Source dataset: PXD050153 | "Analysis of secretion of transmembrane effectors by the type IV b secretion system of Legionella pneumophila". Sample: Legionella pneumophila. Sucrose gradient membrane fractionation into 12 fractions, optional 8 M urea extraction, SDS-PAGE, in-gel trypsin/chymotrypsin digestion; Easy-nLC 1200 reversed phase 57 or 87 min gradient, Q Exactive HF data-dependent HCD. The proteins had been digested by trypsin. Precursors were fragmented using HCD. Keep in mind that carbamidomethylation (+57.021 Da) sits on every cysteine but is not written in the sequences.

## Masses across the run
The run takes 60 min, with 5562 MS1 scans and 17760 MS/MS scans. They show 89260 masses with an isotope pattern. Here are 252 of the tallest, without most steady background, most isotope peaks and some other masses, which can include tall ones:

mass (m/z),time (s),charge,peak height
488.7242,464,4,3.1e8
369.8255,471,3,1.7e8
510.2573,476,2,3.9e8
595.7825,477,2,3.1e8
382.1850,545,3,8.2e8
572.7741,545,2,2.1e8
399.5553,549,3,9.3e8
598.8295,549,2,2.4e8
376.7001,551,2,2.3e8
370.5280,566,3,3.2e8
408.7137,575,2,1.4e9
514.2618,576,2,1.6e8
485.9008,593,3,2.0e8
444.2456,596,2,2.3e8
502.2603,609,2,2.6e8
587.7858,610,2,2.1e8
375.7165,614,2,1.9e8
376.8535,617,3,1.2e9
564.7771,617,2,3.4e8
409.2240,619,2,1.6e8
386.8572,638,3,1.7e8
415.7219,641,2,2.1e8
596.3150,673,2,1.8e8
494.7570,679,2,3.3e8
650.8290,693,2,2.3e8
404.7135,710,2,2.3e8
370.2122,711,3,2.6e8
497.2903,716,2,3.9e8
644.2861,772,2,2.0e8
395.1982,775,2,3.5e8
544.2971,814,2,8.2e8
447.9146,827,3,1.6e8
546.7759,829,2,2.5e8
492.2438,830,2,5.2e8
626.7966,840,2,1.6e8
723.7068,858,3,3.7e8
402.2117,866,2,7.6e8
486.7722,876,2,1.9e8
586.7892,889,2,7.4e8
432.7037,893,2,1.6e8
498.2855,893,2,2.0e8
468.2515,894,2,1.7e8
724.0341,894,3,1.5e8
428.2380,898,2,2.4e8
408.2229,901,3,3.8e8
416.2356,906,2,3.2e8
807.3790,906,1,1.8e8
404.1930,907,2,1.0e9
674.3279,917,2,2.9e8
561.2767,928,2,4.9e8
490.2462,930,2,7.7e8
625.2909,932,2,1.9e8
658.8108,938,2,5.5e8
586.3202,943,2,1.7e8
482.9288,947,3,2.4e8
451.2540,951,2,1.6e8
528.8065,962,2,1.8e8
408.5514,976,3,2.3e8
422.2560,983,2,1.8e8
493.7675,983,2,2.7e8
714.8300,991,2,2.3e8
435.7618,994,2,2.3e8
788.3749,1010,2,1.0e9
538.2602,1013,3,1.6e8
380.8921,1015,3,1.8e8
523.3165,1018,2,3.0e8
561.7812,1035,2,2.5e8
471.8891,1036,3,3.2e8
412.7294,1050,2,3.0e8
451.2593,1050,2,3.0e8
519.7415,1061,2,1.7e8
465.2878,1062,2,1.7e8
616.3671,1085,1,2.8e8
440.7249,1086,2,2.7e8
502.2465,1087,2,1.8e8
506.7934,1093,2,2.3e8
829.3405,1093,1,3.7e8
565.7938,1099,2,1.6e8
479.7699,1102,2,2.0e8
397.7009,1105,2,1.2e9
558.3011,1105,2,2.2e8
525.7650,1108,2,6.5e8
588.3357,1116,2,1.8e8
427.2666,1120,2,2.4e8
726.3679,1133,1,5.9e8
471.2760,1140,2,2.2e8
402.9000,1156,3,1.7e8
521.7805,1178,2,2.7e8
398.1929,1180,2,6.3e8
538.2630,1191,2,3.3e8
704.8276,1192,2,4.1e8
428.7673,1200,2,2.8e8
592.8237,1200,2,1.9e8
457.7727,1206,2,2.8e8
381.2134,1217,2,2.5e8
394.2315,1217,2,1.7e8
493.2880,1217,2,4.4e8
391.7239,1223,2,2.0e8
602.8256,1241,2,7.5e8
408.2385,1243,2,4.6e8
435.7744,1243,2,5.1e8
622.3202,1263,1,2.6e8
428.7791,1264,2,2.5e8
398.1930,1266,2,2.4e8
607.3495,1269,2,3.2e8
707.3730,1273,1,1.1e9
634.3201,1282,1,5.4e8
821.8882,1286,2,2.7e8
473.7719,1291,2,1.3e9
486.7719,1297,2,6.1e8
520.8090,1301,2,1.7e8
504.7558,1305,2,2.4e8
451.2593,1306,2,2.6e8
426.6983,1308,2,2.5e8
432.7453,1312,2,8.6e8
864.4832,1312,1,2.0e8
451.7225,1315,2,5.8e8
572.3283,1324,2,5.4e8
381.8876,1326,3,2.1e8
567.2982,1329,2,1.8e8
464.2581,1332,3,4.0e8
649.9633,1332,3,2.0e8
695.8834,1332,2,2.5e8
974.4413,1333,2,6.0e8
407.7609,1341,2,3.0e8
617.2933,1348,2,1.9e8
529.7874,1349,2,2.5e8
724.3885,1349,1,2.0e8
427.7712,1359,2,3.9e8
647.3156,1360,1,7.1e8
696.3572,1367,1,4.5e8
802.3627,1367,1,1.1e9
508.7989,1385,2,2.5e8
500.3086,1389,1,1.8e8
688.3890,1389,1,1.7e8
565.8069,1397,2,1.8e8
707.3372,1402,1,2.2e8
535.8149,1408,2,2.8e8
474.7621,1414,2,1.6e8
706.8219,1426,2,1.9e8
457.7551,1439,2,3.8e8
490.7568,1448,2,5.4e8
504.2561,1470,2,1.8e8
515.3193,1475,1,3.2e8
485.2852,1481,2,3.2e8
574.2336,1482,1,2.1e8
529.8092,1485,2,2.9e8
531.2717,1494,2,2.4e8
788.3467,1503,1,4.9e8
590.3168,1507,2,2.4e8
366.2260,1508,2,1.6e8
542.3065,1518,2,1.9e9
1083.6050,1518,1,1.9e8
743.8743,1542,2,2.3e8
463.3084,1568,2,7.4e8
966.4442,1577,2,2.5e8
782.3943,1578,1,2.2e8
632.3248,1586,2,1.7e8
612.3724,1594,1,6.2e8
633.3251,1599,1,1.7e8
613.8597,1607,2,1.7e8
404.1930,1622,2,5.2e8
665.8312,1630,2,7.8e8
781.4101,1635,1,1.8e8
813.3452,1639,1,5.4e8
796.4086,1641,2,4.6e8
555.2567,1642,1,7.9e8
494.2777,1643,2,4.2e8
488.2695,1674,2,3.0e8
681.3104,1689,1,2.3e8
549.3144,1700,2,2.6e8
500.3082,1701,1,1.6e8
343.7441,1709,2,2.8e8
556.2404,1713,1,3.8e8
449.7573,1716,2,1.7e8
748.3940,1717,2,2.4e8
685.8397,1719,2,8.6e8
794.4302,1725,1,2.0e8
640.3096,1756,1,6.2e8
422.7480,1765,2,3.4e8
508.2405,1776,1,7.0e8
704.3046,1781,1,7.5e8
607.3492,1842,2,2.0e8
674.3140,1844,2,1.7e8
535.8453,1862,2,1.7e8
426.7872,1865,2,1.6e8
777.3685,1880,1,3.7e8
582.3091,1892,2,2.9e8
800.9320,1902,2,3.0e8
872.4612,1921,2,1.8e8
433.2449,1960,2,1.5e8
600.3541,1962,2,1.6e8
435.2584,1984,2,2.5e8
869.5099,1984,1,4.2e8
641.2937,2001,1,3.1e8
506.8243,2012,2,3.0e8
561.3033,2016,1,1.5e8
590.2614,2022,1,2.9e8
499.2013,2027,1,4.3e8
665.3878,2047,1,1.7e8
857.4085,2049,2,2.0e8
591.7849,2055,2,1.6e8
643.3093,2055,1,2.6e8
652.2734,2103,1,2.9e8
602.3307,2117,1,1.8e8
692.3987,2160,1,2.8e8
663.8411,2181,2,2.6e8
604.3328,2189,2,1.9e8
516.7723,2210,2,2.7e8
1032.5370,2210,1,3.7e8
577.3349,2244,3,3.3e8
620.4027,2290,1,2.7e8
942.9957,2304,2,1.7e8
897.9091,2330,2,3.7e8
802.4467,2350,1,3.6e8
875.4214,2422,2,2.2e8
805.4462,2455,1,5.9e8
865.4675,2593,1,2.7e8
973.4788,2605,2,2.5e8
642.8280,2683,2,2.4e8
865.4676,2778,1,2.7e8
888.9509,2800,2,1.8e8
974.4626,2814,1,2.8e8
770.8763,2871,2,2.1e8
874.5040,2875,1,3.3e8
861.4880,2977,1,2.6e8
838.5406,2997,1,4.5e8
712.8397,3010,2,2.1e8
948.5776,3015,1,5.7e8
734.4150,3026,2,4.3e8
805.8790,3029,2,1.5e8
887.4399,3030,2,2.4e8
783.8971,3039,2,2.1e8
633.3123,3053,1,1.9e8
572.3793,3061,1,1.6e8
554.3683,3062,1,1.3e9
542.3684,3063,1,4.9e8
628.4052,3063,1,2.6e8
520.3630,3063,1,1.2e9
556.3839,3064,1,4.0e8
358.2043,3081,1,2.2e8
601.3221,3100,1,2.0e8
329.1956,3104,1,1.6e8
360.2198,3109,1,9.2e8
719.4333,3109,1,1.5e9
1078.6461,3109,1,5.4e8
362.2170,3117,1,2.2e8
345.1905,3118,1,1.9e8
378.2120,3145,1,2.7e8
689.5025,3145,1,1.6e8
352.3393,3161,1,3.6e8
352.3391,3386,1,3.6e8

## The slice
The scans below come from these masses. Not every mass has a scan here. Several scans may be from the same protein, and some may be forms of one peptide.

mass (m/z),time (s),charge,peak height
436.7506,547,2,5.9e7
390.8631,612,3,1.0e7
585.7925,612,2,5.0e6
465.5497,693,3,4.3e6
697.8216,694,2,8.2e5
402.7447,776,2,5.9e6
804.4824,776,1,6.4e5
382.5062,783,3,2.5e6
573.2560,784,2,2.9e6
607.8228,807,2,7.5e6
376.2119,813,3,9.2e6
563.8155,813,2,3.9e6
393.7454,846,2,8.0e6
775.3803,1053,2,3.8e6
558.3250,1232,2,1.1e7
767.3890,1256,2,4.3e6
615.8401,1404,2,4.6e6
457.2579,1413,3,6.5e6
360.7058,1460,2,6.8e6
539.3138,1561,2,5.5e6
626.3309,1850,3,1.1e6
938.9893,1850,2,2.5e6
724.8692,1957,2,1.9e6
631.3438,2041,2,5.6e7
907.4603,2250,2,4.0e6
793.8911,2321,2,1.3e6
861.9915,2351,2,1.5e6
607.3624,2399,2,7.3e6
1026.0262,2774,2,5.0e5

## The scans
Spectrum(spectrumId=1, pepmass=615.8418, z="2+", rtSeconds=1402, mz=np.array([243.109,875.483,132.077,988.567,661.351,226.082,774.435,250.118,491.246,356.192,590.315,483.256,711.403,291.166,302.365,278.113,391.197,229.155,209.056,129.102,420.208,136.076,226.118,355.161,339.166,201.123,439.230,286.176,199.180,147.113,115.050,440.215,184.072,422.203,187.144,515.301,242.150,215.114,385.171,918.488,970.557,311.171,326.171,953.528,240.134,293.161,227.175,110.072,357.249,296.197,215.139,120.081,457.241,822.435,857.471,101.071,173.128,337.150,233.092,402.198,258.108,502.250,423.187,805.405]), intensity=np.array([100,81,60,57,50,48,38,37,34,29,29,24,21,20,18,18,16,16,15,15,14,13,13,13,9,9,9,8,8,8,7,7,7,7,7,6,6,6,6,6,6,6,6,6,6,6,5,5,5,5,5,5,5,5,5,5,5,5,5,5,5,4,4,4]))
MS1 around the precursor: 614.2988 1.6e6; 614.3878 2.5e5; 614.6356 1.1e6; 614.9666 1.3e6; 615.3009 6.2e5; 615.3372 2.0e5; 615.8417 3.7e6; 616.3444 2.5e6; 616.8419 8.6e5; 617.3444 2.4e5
Hits:
1. NQLTLAVAEGSK	90%
Source protein: Organic solvent tolerance-like N-terminal domain-containing protein (lpg0837, Q5ZX95)
Fragment assignments: 243.109 (b2) | 875.483 (y9) | 988.567 (y10) | 661.351 (y7) | 226.082 (b2-NH3) | 774.435 (y8) | 491.246 (y5) | 356.192 (b3) | 590.315 (y6) | 291.166 (y3) | 129.102 (y1-H2O) | 420.208 (y4) | 339.166 (b3-NH3) | 439.230 (b4-H2O) | 286.176 (int(TLA)) | 147.113 (y1) | 440.215 (b4-NH3) | 187.144 (int(LT-CO)) | 242.150 (int(QL)) | 215.114 (a2) | 970.557 (y10-H2O) | 215.139 (int(LT)) | 457.241 (b4) | 857.471 (y9-H2O) | 101.071 (imm(Q)) | 402.198 (y4-H2O) | 258.108 (int(AEG))

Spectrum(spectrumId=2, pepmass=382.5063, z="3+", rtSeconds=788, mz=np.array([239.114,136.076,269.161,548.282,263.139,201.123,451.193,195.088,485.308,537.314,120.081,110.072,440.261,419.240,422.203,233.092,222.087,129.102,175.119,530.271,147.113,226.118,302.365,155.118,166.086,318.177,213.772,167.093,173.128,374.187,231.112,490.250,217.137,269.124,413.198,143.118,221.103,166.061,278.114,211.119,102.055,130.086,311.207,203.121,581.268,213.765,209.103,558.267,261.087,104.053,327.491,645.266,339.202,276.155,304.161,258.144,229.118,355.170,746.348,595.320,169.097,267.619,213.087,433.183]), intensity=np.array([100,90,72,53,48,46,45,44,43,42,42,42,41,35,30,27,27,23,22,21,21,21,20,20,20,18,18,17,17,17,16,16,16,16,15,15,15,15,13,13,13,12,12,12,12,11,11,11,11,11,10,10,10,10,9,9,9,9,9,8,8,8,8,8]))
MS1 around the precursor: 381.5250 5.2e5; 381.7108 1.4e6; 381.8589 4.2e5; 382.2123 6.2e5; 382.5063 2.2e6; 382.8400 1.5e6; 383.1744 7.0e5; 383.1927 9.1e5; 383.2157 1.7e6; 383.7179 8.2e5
Hits:
1. THPDM(+15.99)ERPF	99%
Source protein: Amino acid permease (O6C86_11320, A0AAP3HE55)
Fragment assignments: 239.114 (b2) | 548.282 (y4) | 263.139 (y2) | 451.193 (b4) | 120.081 (imm(F)) | 110.072 (imm(H)) | 419.240 (y3) | 530.271 (y4-H2O) | 166.086 (y1) | 221.103 (b2-H2O) | 211.119 (a2) | 102.055 (imm(E)) | 104.053 (imm(M)) | 645.266 (int(PDM(+15.99)ER)) | 746.348 (y6-CH4SO) | 433.183 (b4-H2O)

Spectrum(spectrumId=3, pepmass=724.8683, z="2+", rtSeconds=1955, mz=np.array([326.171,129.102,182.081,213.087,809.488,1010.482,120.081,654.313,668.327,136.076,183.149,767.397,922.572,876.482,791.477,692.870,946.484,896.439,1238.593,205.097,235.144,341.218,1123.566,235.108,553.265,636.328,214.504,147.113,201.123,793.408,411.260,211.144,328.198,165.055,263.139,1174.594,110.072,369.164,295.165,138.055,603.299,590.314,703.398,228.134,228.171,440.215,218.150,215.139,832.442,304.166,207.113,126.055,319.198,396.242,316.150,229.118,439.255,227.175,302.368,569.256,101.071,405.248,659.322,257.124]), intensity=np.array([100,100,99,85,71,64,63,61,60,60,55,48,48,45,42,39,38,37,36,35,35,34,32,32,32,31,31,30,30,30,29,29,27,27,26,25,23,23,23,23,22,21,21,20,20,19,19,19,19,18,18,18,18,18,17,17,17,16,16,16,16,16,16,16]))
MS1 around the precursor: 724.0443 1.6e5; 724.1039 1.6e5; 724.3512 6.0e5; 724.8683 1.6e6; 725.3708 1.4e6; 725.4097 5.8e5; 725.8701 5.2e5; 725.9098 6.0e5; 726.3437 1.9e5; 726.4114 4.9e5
Hits:
1. LPDLNELTSM(+15.99)TAK	99%
Source protein: Uncharacterized protein (C3928_04970, A0A2S6F1S8)
Fragment assignments: 326.171 (b3) | 129.102 (y1-H2O) | 1010.482 (y9) | 654.313 (y6) | 668.327 (y12++) | 183.149 (a2) | 767.397 (y7) | 692.870 (prec-CH4SO++) | 946.484 (y9-CH4SO) | 896.439 (y8) | 1238.593 (y11) | 1123.566 (y10) | 553.265 (y5) | 636.328 (y12-CH4SO++) | 147.113 (y1) | 201.123 (y2-NH3) | 411.260 (a4) | 211.144 (b2) | 1174.594 (y11-CH4SO) | 590.314 (y6-CH4SO) | 703.398 (y7-CH4SO) | 440.215 (y8-NH3++) | 218.150 (y2) | 832.442 (y8-CH4SO) | 319.198 (y3) | 439.255 (b4) | 569.256 (int(PDLNE)) | 659.322 (y12-H2O++)

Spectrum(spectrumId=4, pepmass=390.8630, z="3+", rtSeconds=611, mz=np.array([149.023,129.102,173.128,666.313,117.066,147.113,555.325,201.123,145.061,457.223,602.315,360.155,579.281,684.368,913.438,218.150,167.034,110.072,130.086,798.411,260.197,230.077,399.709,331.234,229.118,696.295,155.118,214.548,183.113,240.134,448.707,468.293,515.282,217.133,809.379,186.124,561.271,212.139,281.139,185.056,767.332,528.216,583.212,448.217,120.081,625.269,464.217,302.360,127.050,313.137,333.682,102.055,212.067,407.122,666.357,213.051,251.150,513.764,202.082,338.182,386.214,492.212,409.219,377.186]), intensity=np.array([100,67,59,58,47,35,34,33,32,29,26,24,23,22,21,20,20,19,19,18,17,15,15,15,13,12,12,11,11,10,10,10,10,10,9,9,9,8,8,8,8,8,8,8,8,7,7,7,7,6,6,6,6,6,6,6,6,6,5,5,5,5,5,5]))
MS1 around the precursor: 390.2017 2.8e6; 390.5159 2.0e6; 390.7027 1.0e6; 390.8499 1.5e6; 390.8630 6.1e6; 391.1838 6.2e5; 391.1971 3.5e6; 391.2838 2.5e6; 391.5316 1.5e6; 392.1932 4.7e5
Hits:
1. GSLDNESHLAK	99%
Source protein: Amino acid permease (O6C86_11320, A0AAP3HE55)
Fragment assignments: 129.102 (y1-H2O) | 117.066 (a2) | 147.113 (y1) | 555.325 (y5) | 201.123 (y2-NH3) | 145.061 (b2) | 457.223 (y8++) | 684.368 (y6) | 913.438 (y8) | 218.150 (y2) | 110.072 (imm(H)) | 130.086 (y1-NH3) | 798.411 (y7) | 399.709 (y7++) | 331.234 (y3) | 240.134 (b3-H2O) | 448.707 (y8-NH3++) | 468.293 (y4) | 448.217 (y8-H2O++) | 127.050 (b2-H2O) | 333.682 (y6-H2O++) | 102.055 (imm(E)) | 666.357 (y6-H2O) | 513.764 (y9++) | 338.182 (int(SHL)) | 409.219 (int(SHLA))

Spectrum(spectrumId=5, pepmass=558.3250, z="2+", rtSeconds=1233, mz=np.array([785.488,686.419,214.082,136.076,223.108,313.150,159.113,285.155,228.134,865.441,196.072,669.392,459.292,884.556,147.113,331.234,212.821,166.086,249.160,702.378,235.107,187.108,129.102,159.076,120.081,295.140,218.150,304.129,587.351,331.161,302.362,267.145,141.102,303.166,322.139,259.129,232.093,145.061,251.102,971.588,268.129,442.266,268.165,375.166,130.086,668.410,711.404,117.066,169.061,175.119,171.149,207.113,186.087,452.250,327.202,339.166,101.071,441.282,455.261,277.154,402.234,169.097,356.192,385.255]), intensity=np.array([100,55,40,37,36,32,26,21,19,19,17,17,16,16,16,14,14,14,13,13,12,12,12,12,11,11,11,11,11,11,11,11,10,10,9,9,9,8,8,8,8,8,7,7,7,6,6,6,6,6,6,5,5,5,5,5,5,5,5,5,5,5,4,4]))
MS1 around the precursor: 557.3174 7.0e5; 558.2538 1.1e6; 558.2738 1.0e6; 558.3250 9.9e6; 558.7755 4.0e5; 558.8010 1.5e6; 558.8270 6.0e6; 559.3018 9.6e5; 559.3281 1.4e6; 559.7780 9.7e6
Hits:
1. GSSVVQVQLAK	99%
Source protein: HlyD family efflux transporter periplasmic adaptor subunit (JBJ86_03650, A0AAN5PF27)
Fragment assignments: 785.488 (y7) | 686.419 (y6) | 214.082 (b3-H2O) | 313.150 (b4-H2O) | 159.113 (int(SV-CO)) | 228.134 (int(VQ)) | 669.392 (y6-NH3) | 459.292 (y4) | 884.556 (y8) | 147.113 (y1) | 331.234 (y3) | 187.108 (int(SV)) | 129.102 (y1-H2O) | 218.150 (y2) | 331.161 (b4) | 303.166 (a4) | 232.093 (b3) | 145.061 (b2) | 971.588 (y9) | 442.266 (y4-NH3) | 130.086 (y1-NH3) | 117.066 (a2) | 327.202 (int(VVQ)) | 101.071 (imm(Q)) | 441.282 (y4-H2O) | 455.261 (int(VQVQ)) | 169.097 (int(SV-H2O)) | 356.192 (int(QVQ))

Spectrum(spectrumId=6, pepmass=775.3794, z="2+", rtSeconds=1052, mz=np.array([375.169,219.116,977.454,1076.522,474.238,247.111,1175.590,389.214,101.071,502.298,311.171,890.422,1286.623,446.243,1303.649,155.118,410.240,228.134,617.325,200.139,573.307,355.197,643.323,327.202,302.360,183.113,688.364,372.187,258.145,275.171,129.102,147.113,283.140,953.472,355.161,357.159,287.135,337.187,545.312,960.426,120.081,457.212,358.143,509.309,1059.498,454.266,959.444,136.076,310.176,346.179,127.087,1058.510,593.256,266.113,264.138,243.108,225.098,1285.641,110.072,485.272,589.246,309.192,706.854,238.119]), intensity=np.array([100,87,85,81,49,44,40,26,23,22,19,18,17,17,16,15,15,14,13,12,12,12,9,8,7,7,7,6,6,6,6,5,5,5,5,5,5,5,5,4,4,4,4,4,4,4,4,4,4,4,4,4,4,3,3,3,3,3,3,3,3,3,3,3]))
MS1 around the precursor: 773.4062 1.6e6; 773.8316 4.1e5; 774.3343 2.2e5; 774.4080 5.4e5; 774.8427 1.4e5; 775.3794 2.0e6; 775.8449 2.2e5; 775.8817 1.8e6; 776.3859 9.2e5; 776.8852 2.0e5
Hits:
1. M(+15.99)VQVVSDSADLNQK	99%
Source protein: Organic solvent tolerance-like N-terminal domain-containing protein (lpg0837, Q5ZX95)
Fragment assignments: 375.169 (b3) | 219.116 (a2) | 977.454 (y9) | 1076.522 (y10) | 474.238 (b4) | 247.111 (b2) | 1175.590 (y11) | 389.214 (y3) | 101.071 (imm(Q)) | 502.298 (y4) | 311.171 (b3-CH4SO) | 890.422 (y8) | 1286.623 (y12-NH3) | 446.243 (a4) | 1303.649 (y12) | 410.240 (b4-CH4SO) | 228.134 (int(VQ)) | 617.325 (y5) | 200.139 (int(VQ-CO)) | 573.307 (b5) | 327.202 (int(VQV)) | 183.113 (b2-CH4SO) | 688.364 (y6) | 372.187 (y3-NH3) | 258.145 (y2-NH3) | 275.171 (y2) | 129.102 (y1-H2O) | 147.113 (y1) | 357.159 (b3-H2O) | 545.312 (a5) | 960.426 (y9-NH3) | 457.212 (b4-NH3) | 358.143 (b3-NH3) | 509.309 (b5-CH4SO) | 1059.498 (y10-NH3) | 959.444 (y9-H2O) | 1058.510 (y10-H2O) | 243.108 (int(NQ)) | 1285.641 (y12-H2O) | 485.272 (y4-NH3)

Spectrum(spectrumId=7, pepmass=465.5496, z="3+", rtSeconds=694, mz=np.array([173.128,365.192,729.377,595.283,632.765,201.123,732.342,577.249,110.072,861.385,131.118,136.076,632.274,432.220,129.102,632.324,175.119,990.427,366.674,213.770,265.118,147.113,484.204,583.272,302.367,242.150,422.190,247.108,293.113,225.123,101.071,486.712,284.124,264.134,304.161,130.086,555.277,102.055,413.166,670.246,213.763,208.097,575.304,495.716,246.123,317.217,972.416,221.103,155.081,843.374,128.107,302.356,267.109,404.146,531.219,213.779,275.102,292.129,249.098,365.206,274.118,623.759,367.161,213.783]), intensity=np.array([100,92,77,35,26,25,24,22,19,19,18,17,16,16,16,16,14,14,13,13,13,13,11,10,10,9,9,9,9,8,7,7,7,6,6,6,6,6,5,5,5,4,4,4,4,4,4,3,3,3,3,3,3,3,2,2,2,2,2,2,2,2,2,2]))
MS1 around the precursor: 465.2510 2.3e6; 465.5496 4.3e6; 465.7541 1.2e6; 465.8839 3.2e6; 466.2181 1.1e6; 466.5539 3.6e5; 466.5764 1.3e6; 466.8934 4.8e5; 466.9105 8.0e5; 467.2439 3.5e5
Hits:
1. IQYEEHYQER	99%
Source protein: NAD-glutamate dehydrogenase (JBJ86_02955, A0AAN5PHI2)
Fragment assignments: 595.283 (y4) | 632.765 (y9-NH3++) | 732.342 (y5) | 577.249 (y8++) | 110.072 (imm(H)) | 861.385 (y6) | 136.076 (imm(Y)) | 632.274 (y9-H2O++) | 432.220 (y3) | 175.119 (y1) | 990.427 (y7) | 366.674 (y5++) | 242.150 (b2) | 422.190 (y6-H2O++) | 225.123 (b2-NH3) | 101.071 (imm(Q)) | 486.712 (y7-H2O++) | 304.161 (y2) | 102.055 (imm(E)) | 495.716 (y7++) | 972.416 (y7-H2O) | 843.374 (y6-H2O)

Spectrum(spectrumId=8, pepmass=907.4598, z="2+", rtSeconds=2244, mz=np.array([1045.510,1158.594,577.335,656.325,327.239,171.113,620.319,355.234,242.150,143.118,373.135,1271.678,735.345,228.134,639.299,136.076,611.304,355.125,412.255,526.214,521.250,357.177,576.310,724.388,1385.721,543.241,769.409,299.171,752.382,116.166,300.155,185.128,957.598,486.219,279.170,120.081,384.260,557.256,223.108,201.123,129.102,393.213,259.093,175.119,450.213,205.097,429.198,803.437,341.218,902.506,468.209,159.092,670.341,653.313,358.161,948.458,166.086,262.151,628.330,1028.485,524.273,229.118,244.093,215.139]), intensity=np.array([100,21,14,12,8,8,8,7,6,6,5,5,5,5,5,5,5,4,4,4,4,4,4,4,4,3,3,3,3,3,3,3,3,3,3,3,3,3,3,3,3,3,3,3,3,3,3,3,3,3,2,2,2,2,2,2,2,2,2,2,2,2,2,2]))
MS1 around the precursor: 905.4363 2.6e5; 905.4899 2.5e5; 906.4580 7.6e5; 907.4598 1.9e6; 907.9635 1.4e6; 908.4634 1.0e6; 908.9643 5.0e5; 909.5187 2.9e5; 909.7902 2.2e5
Hits:
1. AVEENLLPNVDVAGMSR	99%
Source protein: ABC transporter substrate-binding protein (JBJ86_11130, A0AAN5PKB6)
Fragment assignments: 1045.510 (y10) | 1158.594 (y11) | 656.325 (b6) | 171.113 (b2) | 620.319 (y6) | 143.118 (a2) | 373.135 (int(EEN)) | 1271.678 (y12) | 735.345 (y7) | 228.134 (int(NL)) | 639.299 (b6-NH3) | 355.125 (int(EEN-H2O)) | 526.214 (b5-NH3) | 521.250 (y5) | 357.177 (int(ENL)) | 1385.721 (y13) | 543.241 (b5) | 769.409 (b7) | 752.382 (b7-NH3) | 300.155 (b3) | 486.219 (int(EENL)) | 201.123 (int(VE-CO)) | 259.093 (int(EE)) | 175.119 (y1) | 450.213 (y4) | 429.198 (b4) | 341.218 (int(NLL)) | 358.161 (int(VEE)) | 948.458 (y9) | 262.151 (y2) | 628.330 (a6) | 1028.485 (y10-NH3) | 229.118 (int(VE)) | 244.093 (int(EN))

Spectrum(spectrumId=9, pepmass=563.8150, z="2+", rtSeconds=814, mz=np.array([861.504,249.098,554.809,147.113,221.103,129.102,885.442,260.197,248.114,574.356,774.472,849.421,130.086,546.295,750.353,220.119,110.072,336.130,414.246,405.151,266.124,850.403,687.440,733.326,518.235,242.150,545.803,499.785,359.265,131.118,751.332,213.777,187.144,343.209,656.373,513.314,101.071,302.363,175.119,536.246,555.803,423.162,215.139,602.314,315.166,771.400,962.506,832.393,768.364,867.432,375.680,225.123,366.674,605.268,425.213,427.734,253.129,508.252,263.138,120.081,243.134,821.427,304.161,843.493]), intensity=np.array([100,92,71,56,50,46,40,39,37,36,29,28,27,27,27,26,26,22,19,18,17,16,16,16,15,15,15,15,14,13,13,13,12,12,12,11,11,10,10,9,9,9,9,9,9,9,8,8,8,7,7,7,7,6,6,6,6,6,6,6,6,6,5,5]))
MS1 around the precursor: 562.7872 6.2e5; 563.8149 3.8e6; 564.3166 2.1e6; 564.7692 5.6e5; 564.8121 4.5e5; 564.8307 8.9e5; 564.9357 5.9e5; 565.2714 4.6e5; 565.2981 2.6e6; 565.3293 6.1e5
Hits:
1. QHSSISQVIK	99%
Source protein: ABC transporter substrate-binding protein (JBJ86_11130, A0AAN5PKB6)
Fragment assignments: 861.504 (y8) | 249.098 (b2-NH3) | 554.809 (prec-H2O++) | 147.113 (y1) | 129.102 (y1-H2O) | 260.197 (y2) | 248.114 (b2-H2O) | 574.356 (y5) | 774.472 (y7) | 849.421 (b8-H2O) | 130.086 (y1-NH3) | 750.353 (b7-H2O) | 110.072 (imm(H)) | 336.130 (b3-NH3) | 266.124 (b2) | 850.403 (b8-NH3) | 687.440 (y6) | 499.785 (y9++) | 359.265 (y3) | 751.332 (b7-NH3) | 101.071 (a1) | 536.246 (b5-NH3) | 423.162 (b4-NH3) | 315.166 (int(SQV)) | 962.506 (b9-H2O) | 768.364 (b7) | 867.432 (b8) | 375.680 (b7-H2O++) | 425.213 (b8-H2O++) | 843.493 (y8-H2O)

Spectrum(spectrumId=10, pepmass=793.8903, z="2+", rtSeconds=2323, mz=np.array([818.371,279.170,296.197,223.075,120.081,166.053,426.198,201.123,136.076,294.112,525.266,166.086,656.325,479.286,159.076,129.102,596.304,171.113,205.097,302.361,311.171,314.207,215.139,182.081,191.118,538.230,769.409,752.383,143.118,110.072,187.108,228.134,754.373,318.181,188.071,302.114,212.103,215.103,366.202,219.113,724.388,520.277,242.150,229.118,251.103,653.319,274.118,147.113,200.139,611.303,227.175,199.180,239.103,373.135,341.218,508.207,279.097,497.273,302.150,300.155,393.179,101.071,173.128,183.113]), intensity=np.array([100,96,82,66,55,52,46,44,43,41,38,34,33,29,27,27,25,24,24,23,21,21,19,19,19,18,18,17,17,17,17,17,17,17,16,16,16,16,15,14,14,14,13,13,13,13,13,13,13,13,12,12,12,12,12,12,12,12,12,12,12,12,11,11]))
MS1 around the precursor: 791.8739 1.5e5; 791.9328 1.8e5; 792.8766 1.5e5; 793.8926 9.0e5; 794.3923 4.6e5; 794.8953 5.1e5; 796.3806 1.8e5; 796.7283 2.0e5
Relative to scan 8, this peptide measures about 227.14 Da lighter. Shared peaks include scan 8's b2, b3, b6 and b7. Moved by the same mass: that scan's y4 to 223.075 (y2 here), y5 to 294.112 (y3 here), y6 to 393.179 (y4 here), y7 to 508.207 (y5 here), y10 to 818.371 (y8 here).
Hits:
1. AVEENLLPNVDVAGM(+15.99)	99%
Source protein: ABC transporter substrate-binding protein (JBJ86_11130, A0AAN5PKB6)
Fragment assignments: 818.371 (y8) | 223.075 (y2) | 166.053 (y1) | 426.198 (int(PNVD)) | 294.112 (y3) | 525.266 (int(PNVDV)) | 656.325 (b6) | 159.076 (y2-CH4SO) | 596.304 (int(PNVDVA)) | 171.113 (b2) | 311.171 (int(PNV)) | 769.409 (b7) | 752.383 (b7-NH3) | 143.118 (a2) | 228.134 (int(VAG)) | 754.373 (y8-CH4SO) | 373.135 (int(EEN)) | 341.218 (int(NLL)) | 508.207 (y5) | 300.155 (b3) | 393.179 (y4)

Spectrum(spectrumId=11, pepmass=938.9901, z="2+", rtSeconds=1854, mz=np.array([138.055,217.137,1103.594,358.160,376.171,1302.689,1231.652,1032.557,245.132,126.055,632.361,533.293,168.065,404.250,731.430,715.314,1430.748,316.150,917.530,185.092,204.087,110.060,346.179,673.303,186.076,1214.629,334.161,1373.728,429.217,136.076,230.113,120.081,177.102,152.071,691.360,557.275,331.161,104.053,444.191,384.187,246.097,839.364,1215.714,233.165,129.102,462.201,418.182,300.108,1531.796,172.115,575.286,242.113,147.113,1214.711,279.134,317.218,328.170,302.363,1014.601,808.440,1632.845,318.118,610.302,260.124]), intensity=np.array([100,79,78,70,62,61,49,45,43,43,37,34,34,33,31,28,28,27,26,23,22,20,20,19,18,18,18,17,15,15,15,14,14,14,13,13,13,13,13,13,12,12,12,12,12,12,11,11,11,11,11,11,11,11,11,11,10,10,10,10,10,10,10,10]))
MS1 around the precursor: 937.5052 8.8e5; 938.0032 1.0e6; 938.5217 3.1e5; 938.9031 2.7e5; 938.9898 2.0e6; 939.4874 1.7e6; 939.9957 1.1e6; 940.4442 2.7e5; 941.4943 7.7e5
Hits:
1. MITTGAAQADSVVVESGLK	99%
Source protein: HlyD family efflux transporter periplasmic adaptor subunit (JBJ86_03650, A0AAN5PF27)
Fragment assignments: 217.137 (a2) | 1103.594 (y11) | 1302.689 (y13) | 1231.652 (y12) | 1032.557 (y10) | 245.132 (b2) | 632.361 (y6) | 533.293 (y5) | 404.250 (y4) | 731.430 (y7) | 1430.748 (y15) | 316.150 (int(VES)) | 917.530 (y9) | 346.179 (b3) | 1214.629 (y12-NH3) | 1373.728 (y14) | 429.217 (b4-H2O) | 230.113 (int(TGA)) | 557.275 (b6-H2O) | 331.161 (int(TTGA)) | 104.053 (imm(M)) | 129.102 (y1-H2O) | 1531.796 (y16) | 575.286 (b6) | 242.113 (int(TTG-H2O)) | 147.113 (y1) | 317.218 (y3) | 328.170 (b3-H2O) | 1632.845 (y17) | 260.124 (int(TTG))

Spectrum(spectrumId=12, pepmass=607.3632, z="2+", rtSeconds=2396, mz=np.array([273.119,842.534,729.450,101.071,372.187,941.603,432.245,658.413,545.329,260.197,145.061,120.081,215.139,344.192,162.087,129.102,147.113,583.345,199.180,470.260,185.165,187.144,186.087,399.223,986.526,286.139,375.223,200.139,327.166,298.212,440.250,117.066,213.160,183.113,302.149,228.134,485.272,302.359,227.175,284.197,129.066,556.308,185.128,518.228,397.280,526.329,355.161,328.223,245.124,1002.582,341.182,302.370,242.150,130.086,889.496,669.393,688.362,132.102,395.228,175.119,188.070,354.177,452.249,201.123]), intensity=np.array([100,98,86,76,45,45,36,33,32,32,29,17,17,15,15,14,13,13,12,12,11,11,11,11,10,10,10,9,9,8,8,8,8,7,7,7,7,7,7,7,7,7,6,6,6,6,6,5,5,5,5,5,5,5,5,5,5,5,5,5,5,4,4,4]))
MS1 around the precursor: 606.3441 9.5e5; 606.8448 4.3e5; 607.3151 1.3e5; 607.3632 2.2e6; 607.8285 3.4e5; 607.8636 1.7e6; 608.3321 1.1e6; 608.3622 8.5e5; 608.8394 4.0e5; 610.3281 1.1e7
Hits:
1. SGQVIALIGDLK	99%
Source protein: HlyD family efflux transporter periplasmic adaptor subunit (JBJ86_03650, A0AAN5PF27)
Fragment assignments: 273.119 (b3) | 842.534 (y8) | 729.450 (y7) | 101.071 (imm(Q)) | 372.187 (b4) | 941.603 (y9) | 432.245 (y4) | 658.413 (y6) | 545.329 (y5) | 260.197 (y2) | 145.061 (b2) | 344.192 (a4) | 129.102 (y1-H2O) | 147.113 (y1) | 199.180 (int(LI-CO)) | 185.165 (int(VI-CO)) | 186.087 (int(GQ)) | 399.223 (int(LIGD)) | 286.139 (int(IGD)) | 375.223 (y3) | 200.139 (int(QV-CO)) | 298.212 (int(IAL)) | 117.066 (a2) | 213.160 (int(VI)) | 228.134 (int(QV)) | 485.272 (b5) | 227.175 (int(LI)) | 284.197 (int(VIA)) | 556.308 (b6) | 185.128 (int(IA)) | 397.280 (int(VIAL)) | 526.329 (y10-H2O++) | 355.161 (b4-NH3) | 245.124 (a3) | 130.086 (y1-NH3) | 669.393 (b7) | 354.177 (b4-H2O)

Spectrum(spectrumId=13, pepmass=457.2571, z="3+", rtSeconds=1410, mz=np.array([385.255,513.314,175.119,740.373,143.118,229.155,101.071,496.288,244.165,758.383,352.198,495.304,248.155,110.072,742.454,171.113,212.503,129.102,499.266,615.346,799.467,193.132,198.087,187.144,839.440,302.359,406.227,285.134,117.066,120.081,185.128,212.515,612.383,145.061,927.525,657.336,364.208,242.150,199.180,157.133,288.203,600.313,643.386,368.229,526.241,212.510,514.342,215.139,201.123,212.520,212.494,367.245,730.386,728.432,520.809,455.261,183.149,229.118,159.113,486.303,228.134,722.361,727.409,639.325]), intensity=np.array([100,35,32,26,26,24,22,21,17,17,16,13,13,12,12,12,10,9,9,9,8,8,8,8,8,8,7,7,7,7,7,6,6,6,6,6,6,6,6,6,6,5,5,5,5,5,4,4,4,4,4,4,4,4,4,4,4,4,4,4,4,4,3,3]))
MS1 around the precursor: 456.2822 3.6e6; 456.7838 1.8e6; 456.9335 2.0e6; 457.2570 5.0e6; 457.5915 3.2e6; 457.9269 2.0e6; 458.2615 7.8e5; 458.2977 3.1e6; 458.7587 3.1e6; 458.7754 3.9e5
Hits:
1. TLHFTGTVQPIR	50%
2. TLHFTGTVQPLR	50%
Source protein: HlyD family efflux transporter periplasmic adaptor subunit (JBJ86_03650, A0AAN5PF27)
Fragment assignments, taking the likeliest candidate: 385.255 (y3) | 513.314 (y4) | 175.119 (y1) | 740.373 (b7-H2O) | 101.071 (imm(Q)) | 496.288 (y4-NH3) | 758.383 (b7) | 352.198 (b3) | 495.304 (y4-H2O) | 110.072 (imm(H)) | 499.266 (b4) | 193.132 (y3++) | 187.144 (a2) | 839.440 (b8-H2O) | 285.134 (int(HF)) | 120.081 (imm(F)) | 612.383 (y5) | 657.336 (b6) | 288.203 (y2) | 600.313 (b5) | 368.229 (y3-NH3) | 215.139 (b2) | 201.123 (int(TV)) | 367.245 (y3-H2O) | 730.386 (a7) | 228.134 (int(VQ)) | 639.325 (b6-H2O)

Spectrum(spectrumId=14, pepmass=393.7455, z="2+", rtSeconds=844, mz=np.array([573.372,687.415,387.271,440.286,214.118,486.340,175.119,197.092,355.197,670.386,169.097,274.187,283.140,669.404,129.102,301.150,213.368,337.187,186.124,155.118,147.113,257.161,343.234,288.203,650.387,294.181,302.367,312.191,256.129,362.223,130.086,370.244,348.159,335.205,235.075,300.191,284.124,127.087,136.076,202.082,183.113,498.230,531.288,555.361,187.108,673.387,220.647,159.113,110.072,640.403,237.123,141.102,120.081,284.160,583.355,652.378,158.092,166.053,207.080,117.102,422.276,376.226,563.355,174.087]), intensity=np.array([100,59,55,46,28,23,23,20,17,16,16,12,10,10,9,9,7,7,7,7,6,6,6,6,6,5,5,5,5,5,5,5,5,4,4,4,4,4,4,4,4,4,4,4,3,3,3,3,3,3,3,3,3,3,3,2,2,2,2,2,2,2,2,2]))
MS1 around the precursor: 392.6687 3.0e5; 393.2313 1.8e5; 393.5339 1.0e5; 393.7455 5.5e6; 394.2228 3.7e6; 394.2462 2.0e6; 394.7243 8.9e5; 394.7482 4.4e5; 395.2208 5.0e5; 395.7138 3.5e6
Hits:
1. VNSVIVR	99%
Source protein: ABC transporter substrate-binding protein (JBJ86_11130, A0AAN5PKB6)
Fragment assignments: 573.372 (y5) | 687.415 (y6) | 387.271 (y3) | 214.118 (b2) | 486.340 (y4) | 175.119 (y1) | 197.092 (b2-NH3) | 670.386 (y6-NH3) | 169.097 (int(SV-H2O)) | 274.187 (y2) | 283.140 (b3-H2O) | 669.404 (y6-H2O) | 301.150 (b3) | 186.124 (a2) | 257.161 (y2-NH3) | 370.244 (y3-NH3) | 335.205 (y6-H2O++) | 300.191 (int(SVI)) | 284.124 (b3-NH3) | 202.082 (int(NS)) | 555.361 (y5-H2O) | 187.108 (int(SV)) | 159.113 (int(SV-CO)) | 158.092 (y1-NH3) | 174.087 (int(NS-CO))

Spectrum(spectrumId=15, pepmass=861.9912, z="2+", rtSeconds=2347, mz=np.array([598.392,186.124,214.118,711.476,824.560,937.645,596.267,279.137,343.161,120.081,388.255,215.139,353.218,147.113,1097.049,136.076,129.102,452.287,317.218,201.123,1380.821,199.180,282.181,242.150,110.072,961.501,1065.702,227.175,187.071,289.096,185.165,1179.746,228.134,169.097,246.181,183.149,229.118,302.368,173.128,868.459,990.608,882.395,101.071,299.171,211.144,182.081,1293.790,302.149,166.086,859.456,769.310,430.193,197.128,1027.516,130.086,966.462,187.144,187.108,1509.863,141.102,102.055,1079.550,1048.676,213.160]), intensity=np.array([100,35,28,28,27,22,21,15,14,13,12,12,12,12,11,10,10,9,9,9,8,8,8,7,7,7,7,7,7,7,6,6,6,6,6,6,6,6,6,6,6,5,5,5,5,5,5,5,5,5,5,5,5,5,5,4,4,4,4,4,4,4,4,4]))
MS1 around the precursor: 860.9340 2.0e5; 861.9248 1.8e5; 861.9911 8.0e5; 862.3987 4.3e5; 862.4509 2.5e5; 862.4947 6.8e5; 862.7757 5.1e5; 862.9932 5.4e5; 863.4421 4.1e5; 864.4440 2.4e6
Hits:
1. NVESNNQLLIPIAAVK	99%
Source protein: HlyD family efflux transporter periplasmic adaptor subunit (JBJ86_03650, A0AAN5PF27)
Fragment assignments: 598.392 (y6) | 186.124 (a2) | 214.118 (b2) | 711.476 (y7) | 824.560 (y8) | 937.645 (y9) | 343.161 (b3) | 388.255 (y4) | 353.218 (int(PIAA)) | 147.113 (y1) | 129.102 (y1-H2O) | 452.287 (int(PIAAV)) | 317.218 (y3) | 201.123 (int(VE-CO)) | 1380.821 (y13) | 199.180 (int(LL-CO)) | 282.181 (int(PIA)) | 242.150 (int(QL)) | 1065.702 (y10) | 227.175 (int(LL)) | 1179.746 (y11) | 246.181 (y2) | 183.149 (int(IP-CO)) | 229.118 (int(VE)) | 882.395 (b8-NH3) | 101.071 (imm(Q)) | 211.144 (int(IP)) | 1293.790 (y12) | 769.310 (b7-NH3) | 430.193 (b4) | 130.086 (y1-NH3) | 1509.863 (y14) | 102.055 (imm(E)) | 1048.676 (y10-NH3)

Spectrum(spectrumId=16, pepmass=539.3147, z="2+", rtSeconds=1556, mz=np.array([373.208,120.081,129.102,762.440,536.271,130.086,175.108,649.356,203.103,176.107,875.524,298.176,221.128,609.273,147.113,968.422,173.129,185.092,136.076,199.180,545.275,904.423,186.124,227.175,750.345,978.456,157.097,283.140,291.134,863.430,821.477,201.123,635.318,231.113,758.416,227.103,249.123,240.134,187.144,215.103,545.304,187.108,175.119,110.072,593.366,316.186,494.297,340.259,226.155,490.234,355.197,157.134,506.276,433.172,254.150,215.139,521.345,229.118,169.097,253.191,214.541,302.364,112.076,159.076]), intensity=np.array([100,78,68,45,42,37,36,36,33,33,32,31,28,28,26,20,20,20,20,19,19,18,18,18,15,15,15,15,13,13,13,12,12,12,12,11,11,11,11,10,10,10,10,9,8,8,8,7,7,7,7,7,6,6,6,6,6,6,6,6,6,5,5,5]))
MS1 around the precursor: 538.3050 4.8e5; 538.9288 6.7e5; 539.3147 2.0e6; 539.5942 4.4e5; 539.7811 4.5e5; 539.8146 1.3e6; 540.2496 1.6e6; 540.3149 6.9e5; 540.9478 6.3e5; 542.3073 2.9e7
Hits:
1. TTIIIYPEK	99%
Source protein: Organic solvent tolerance-like N-terminal domain-containing protein (lpg0837, Q5ZX95)
Fragment assignments: 373.208 (y3) | 129.102 (y1-H2O) | 762.440 (y6) | 536.271 (y4) | 130.086 (y1-NH3) | 175.108 (a2) | 649.356 (y5) | 203.103 (b2) | 875.524 (y7) | 298.176 (b3-H2O) | 147.113 (y1) | 185.092 (b2-H2O) | 136.076 (imm(Y)) | 316.186 (b3) | 340.259 (int(III)) | 355.197 (y3-H2O)

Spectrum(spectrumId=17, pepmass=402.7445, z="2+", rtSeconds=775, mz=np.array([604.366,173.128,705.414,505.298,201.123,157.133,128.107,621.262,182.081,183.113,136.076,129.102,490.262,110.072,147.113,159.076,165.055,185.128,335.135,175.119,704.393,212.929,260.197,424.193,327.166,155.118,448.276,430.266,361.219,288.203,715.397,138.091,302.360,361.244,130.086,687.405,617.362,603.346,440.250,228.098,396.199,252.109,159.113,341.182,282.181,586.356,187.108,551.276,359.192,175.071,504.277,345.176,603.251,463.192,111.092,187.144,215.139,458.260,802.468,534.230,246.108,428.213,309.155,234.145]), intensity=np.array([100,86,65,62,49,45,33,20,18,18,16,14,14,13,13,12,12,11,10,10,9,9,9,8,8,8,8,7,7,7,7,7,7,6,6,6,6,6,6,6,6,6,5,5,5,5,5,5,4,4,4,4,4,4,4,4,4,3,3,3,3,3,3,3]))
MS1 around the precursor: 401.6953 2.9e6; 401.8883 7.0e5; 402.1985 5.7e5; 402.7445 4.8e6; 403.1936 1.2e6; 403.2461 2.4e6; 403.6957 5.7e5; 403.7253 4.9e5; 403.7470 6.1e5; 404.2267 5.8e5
Hits:
1. VTVGSTIK	99%
Source protein: HlyD family efflux transporter periplasmic adaptor subunit (JBJ86_03650, A0AAN5PF27)
Fragment assignments: 604.366 (y6) | 173.128 (a2) | 705.414 (y7) | 505.298 (y5) | 201.123 (b2) | 183.113 (b2-H2O) | 129.102 (y1-H2O) | 147.113 (y1) | 260.197 (y2) | 448.276 (y4) | 430.266 (y4-H2O) | 361.244 (y3) | 130.086 (y1-NH3) | 687.405 (y7-H2O) | 228.098 (int(GST-H2O)) | 282.181 (b3-H2O) | 586.356 (y6-H2O) | 359.192 (int(GSTI)) | 345.176 (int(TVGS)) | 187.144 (int(TI-CO)) | 215.139 (int(TI)) | 246.108 (int(GST))

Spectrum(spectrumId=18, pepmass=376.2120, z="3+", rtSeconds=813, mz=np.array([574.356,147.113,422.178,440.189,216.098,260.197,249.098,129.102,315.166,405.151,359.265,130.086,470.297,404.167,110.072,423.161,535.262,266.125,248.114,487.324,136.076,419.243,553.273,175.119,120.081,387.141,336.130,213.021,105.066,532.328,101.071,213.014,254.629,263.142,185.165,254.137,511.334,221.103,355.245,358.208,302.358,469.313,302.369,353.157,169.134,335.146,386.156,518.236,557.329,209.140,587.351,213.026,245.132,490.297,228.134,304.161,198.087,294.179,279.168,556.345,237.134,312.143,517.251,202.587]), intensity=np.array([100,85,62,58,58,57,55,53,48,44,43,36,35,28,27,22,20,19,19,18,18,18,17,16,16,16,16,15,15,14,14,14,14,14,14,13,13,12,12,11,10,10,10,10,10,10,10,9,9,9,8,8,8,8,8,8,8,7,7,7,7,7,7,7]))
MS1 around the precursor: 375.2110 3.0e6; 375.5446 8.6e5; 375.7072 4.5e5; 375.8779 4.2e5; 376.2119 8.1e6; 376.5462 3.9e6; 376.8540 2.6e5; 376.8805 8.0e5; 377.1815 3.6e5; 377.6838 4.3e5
The same neutral mass as scan 9, in a different charge state and at about the same time. Shared peaks include that scan's b2, y1, y2, y3 and y5.
Hits:
1. QHSSISQVIK	99%
Source protein: ABC transporter substrate-binding protein (JBJ86_11130, A0AAN5PKB6)
Fragment assignments: 574.356 (y5) | 147.113 (y1) | 422.178 (b4-H2O) | 440.189 (b4) | 216.098 (int(SQ)) | 260.197 (y2) | 249.098 (b2-NH3) | 129.102 (y1-H2O) | 315.166 (int(SQV)) | 359.265 (y3) | 130.086 (y1-NH3) | 470.297 (y4-NH3) | 110.072 (imm(H)) | 423.161 (b4-NH3) | 535.262 (b5-H2O) | 266.125 (b2) | 248.114 (b2-H2O) | 487.324 (y4) | 553.273 (b5) | 336.130 (b3-NH3) | 101.071 (a1) | 469.313 (y4-H2O) | 353.157 (b3) | 335.146 (b3-H2O) | 557.329 (y5-NH3) | 228.134 (int(QV)) | 198.087 (int(SQ-H2O)) | 279.168 (y5-NH3++) | 556.345 (y5-H2O) | 312.143 (b6-NH3++)

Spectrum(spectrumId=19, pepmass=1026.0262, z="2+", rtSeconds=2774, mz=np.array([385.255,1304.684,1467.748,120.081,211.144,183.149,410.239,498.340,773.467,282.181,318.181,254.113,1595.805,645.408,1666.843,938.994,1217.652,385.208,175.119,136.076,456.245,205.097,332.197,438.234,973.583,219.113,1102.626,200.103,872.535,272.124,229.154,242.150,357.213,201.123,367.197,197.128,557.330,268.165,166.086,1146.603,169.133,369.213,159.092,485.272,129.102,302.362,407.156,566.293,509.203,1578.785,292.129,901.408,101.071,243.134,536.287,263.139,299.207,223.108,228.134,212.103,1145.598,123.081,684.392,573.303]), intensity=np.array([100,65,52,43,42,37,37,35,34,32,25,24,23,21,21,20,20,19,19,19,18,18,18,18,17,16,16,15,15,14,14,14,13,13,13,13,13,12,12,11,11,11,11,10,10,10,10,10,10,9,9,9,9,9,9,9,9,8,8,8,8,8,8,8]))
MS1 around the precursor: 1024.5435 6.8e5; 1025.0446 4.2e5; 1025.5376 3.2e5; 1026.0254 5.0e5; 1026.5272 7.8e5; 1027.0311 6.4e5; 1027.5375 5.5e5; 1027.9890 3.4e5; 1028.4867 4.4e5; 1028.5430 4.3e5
Hits:
1. SSPLAQYSDETVQFLPLR	99%
Source protein: ABC transporter substrate-binding protein (JBJ86_11130, A0AAN5PKB6)
Fragment assignments: 385.255 (y3) | 1304.684 (y11) | 1467.748 (y12) | 120.081 (imm(F)) | 211.144 (int(PL)) | 183.149 (int(PL-CO)) | 410.239 (int(PLAQ)) | 498.340 (y4) | 773.467 (y6) | 282.181 (int(PLA)) | 254.113 (b3-H2O) | 1595.805 (y13) | 645.408 (y5) | 1666.843 (y14) | 938.994 (y16++) | 1217.652 (y10) | 385.208 (b4) | 175.119 (y1) | 136.076 (imm(Y)) | 456.245 (b5) | 438.234 (b5-H2O) | 973.583 (y8) | 1102.626 (y9) | 200.103 (int(AQ)) | 872.535 (y7) | 272.124 (b3) | 357.213 (a4) | 201.123 (int(TV)) | 367.197 (b4-H2O) | 369.213 (int(SPLA)) | 566.293 (b6-H2O) | 1578.785 (y13-NH3) | 292.129 (int(QY)) | 101.071 (imm(Q)) | 228.134 (int(VQ)) | 573.303 (int(PLAQY))

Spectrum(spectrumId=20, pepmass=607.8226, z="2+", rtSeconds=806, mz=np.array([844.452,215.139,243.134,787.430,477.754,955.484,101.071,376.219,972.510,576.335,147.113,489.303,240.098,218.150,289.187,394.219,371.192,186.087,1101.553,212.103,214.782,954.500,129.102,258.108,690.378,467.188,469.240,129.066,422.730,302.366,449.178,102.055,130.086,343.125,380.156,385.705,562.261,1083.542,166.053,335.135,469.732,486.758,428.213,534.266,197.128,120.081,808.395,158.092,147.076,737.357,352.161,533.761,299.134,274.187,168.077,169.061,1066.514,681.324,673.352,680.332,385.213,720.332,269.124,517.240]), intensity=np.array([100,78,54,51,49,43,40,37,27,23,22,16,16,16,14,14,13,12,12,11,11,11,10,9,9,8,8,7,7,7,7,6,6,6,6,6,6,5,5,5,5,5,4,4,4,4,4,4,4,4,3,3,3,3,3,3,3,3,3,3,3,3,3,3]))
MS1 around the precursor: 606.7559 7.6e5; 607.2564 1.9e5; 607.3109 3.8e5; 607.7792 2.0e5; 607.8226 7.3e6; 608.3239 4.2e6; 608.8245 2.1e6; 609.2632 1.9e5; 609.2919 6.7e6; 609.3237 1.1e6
Hits:
1. IEQGPNSLSAAK	99%
Source protein: Organic solvent tolerance-like N-terminal domain-containing protein (lpg0837, Q5ZX95)
Fragment assignments: 844.452 (y9) | 215.139 (a2) | 243.134 (b2) | 787.430 (y8) | 477.754 (y10-H2O++) | 955.484 (y10-NH3) | 101.071 (imm(Q)) | 376.219 (y4) | 972.510 (y10) | 576.335 (y6) | 147.113 (y1) | 489.303 (y5) | 240.098 (int(EQ-H2O)) | 218.150 (y2) | 289.187 (y3) | 394.219 (y8++) | 371.192 (b3) | 186.087 (int(QG)) | 1101.553 (y11) | 212.103 (int(PN)) | 954.500 (y10-H2O) | 129.102 (y1-H2O) | 258.108 (int(EQ)) | 690.378 (y7) | 422.730 (y9++) | 102.055 (imm(E)) | 130.086 (y1-NH3) | 385.705 (y8-NH3++) | 1083.542 (y11-H2O) | 486.758 (y10++) | 428.213 (b4) | 158.092 (int(QG-CO)) | 299.134 (int(PNS)) | 673.352 (y7-NH3) | 385.213 (y8-H2O++) | 269.124 (int(GPN))

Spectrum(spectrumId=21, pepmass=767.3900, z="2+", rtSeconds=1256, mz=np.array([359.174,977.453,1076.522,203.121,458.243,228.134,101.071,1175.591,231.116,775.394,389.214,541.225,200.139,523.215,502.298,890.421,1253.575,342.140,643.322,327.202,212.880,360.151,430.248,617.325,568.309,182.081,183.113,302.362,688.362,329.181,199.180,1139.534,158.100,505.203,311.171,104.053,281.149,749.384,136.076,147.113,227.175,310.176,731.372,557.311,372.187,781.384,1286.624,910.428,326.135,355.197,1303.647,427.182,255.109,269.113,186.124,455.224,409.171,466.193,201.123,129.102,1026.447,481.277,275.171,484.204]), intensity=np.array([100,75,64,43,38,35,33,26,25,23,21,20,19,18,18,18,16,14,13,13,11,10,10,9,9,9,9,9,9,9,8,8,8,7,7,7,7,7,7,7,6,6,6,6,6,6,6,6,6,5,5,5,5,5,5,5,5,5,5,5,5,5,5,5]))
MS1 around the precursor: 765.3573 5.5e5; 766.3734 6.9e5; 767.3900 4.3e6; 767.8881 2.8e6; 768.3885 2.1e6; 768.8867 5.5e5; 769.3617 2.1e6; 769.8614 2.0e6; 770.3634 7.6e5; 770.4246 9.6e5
Compared with scan 6, the neutral mass is about 15.98 Da lighter. Recurring here: that scan's y4, y5, y6, y8, y9, y10, y11 and y12.
Hits:
1. MVQVVSDSADLNQK	90%
Source protein: Organic solvent tolerance-like N-terminal domain-containing protein (lpg0837, Q5ZX95)
Fragment assignments: 359.174 (b3) | 977.453 (y9) | 1076.522 (y10) | 203.121 (a2) | 458.243 (b4) | 228.134 (int(VQ)) | 101.071 (imm(Q)) | 1175.591 (y11) | 231.116 (b2) | 775.394 (y7) | 389.214 (y3) | 200.139 (int(VQ-CO)) | 502.298 (y4) | 890.421 (y8) | 643.322 (y12-H2O++) | 327.202 (int(VQV)) | 430.248 (a4) | 617.325 (y5) | 688.362 (y6) | 104.053 (imm(M)) | 147.113 (y1) | 557.311 (b5) | 372.187 (y3-NH3) | 1286.624 (y12-NH3) | 1303.647 (y12) | 129.102 (y1-H2O) | 275.171 (y2)

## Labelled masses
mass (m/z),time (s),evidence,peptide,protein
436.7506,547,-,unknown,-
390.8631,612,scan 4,GSLDNESHLAK,Amino acid permease (A0AAP3HE55)
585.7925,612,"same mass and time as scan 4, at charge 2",GSLDNESHLAK,Amino acid permease (A0AAP3HE55)
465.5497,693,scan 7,IQYEEHYQER,NAD-glutamate dehydrogenase (A0AAN5PHI2)
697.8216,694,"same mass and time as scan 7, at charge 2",IQYEEHYQER,NAD-glutamate dehydrogenase (A0AAN5PHI2)
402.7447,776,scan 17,VTVGSTIK,HlyD family efflux transporter periplasmic adaptor subunit (A0AAN5PF27)
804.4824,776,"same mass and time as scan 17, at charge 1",VTVGSTIK,HlyD family efflux transporter periplasmic adaptor subunit (A0AAN5PF27)
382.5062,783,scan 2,THPDM(+15.99)ERPF,Amino acid permease (A0AAP3HE55)
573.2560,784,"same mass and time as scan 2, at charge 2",THPDM(+15.99)ERPF,Amino acid permease (A0AAP3HE55)
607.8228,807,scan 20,IEQGPNSLSAAK,Organic solvent tolerance-like N-terminal domain-containing protein (Q5ZX95)
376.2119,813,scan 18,QHSSISQVIK,ABC transporter substrate-binding protein (A0AAN5PKB6)
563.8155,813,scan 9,QHSSISQVIK,ABC transporter substrate-binding protein (A0AAN5PKB6)
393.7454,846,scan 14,VNSVIVR,ABC transporter substrate-binding protein (A0AAN5PKB6)
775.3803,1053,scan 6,M(+15.99)VQVVSDSADLNQK,Organic solvent tolerance-like N-terminal domain-containing protein (Q5ZX95)
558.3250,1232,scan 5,GSSVVQVQLAK,HlyD family efflux transporter periplasmic adaptor subunit (A0AAN5PF27)
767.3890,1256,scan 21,MVQVVSDSADLNQK,Organic solvent tolerance-like N-terminal domain-containing protein (Q5ZX95)
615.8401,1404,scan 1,NQLTLAVAEGSK,Organic solvent tolerance-like N-terminal domain-containing protein (Q5ZX95)
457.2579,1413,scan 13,TLHFTGTVQPIR (I or L uncertain),HlyD family efflux transporter periplasmic adaptor subunit (A0AAN5PF27)
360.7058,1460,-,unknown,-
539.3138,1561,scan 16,TTIIIYPEK,Organic solvent tolerance-like N-terminal domain-containing protein (Q5ZX95)
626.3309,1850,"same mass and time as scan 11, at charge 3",MITTGAAQADSVVVESGLK,HlyD family efflux transporter periplasmic adaptor subunit (A0AAN5PF27)
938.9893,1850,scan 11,MITTGAAQADSVVVESGLK,HlyD family efflux transporter periplasmic adaptor subunit (A0AAN5PF27)
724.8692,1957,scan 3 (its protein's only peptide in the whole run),LPDLNELTSM(+15.99)TAK,Uncharacterized protein (A0A2S6F1S8) (rests on one peptide)
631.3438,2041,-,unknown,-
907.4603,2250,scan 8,AVEENLLPNVDVAGMSR,ABC transporter substrate-binding protein (A0AAN5PKB6)
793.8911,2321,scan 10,AVEENLLPNVDVAGM(+15.99),ABC transporter substrate-binding protein (A0AAN5PKB6)
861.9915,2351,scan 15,NVESNNQLLIPIAAVK,HlyD family efflux transporter periplasmic adaptor subunit (A0AAN5PF27)
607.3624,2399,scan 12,SGQVIALIGDLK,HlyD family efflux transporter periplasmic adaptor subunit (A0AAN5PF27)
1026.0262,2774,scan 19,SSPLAQYSDETVQFLPLR,ABC transporter substrate-binding protein (A0AAN5PKB6)

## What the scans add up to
- Scans 1, 6, 16, 20 and 21: 4 peptides of Organic solvent tolerance-like N-terminal domain-containing protein (lpg0837, Q5ZX95). These scans cover residues 31-44, 76-87, 128-139 and 159-167 of its 169 residues.
- Scans 2 and 4: 2 peptides of Amino acid permease (O6C86_11320, A0AAP3HE55). These scans cover residues 11-21 and 394-402 of its 463 residues.
- Scans 5, 11, 12, 13, 15 and 17: 6 peptides of HlyD family efflux transporter periplasmic adaptor subunit (JBJ86_03650, A0AAN5PF27). These scans cover residues 44-55, 216-235, 319-334, 338-348 and 355-373 of its 381 residues.
- Scans 8, 9, 10, 14, 18 and 19: 5 peptides of ABC transporter substrate-binding protein (JBJ86_11130, A0AAN5PKB6). These scans cover residues 57-73, 105-122, 132-138 and 182-191 of its 202 residues.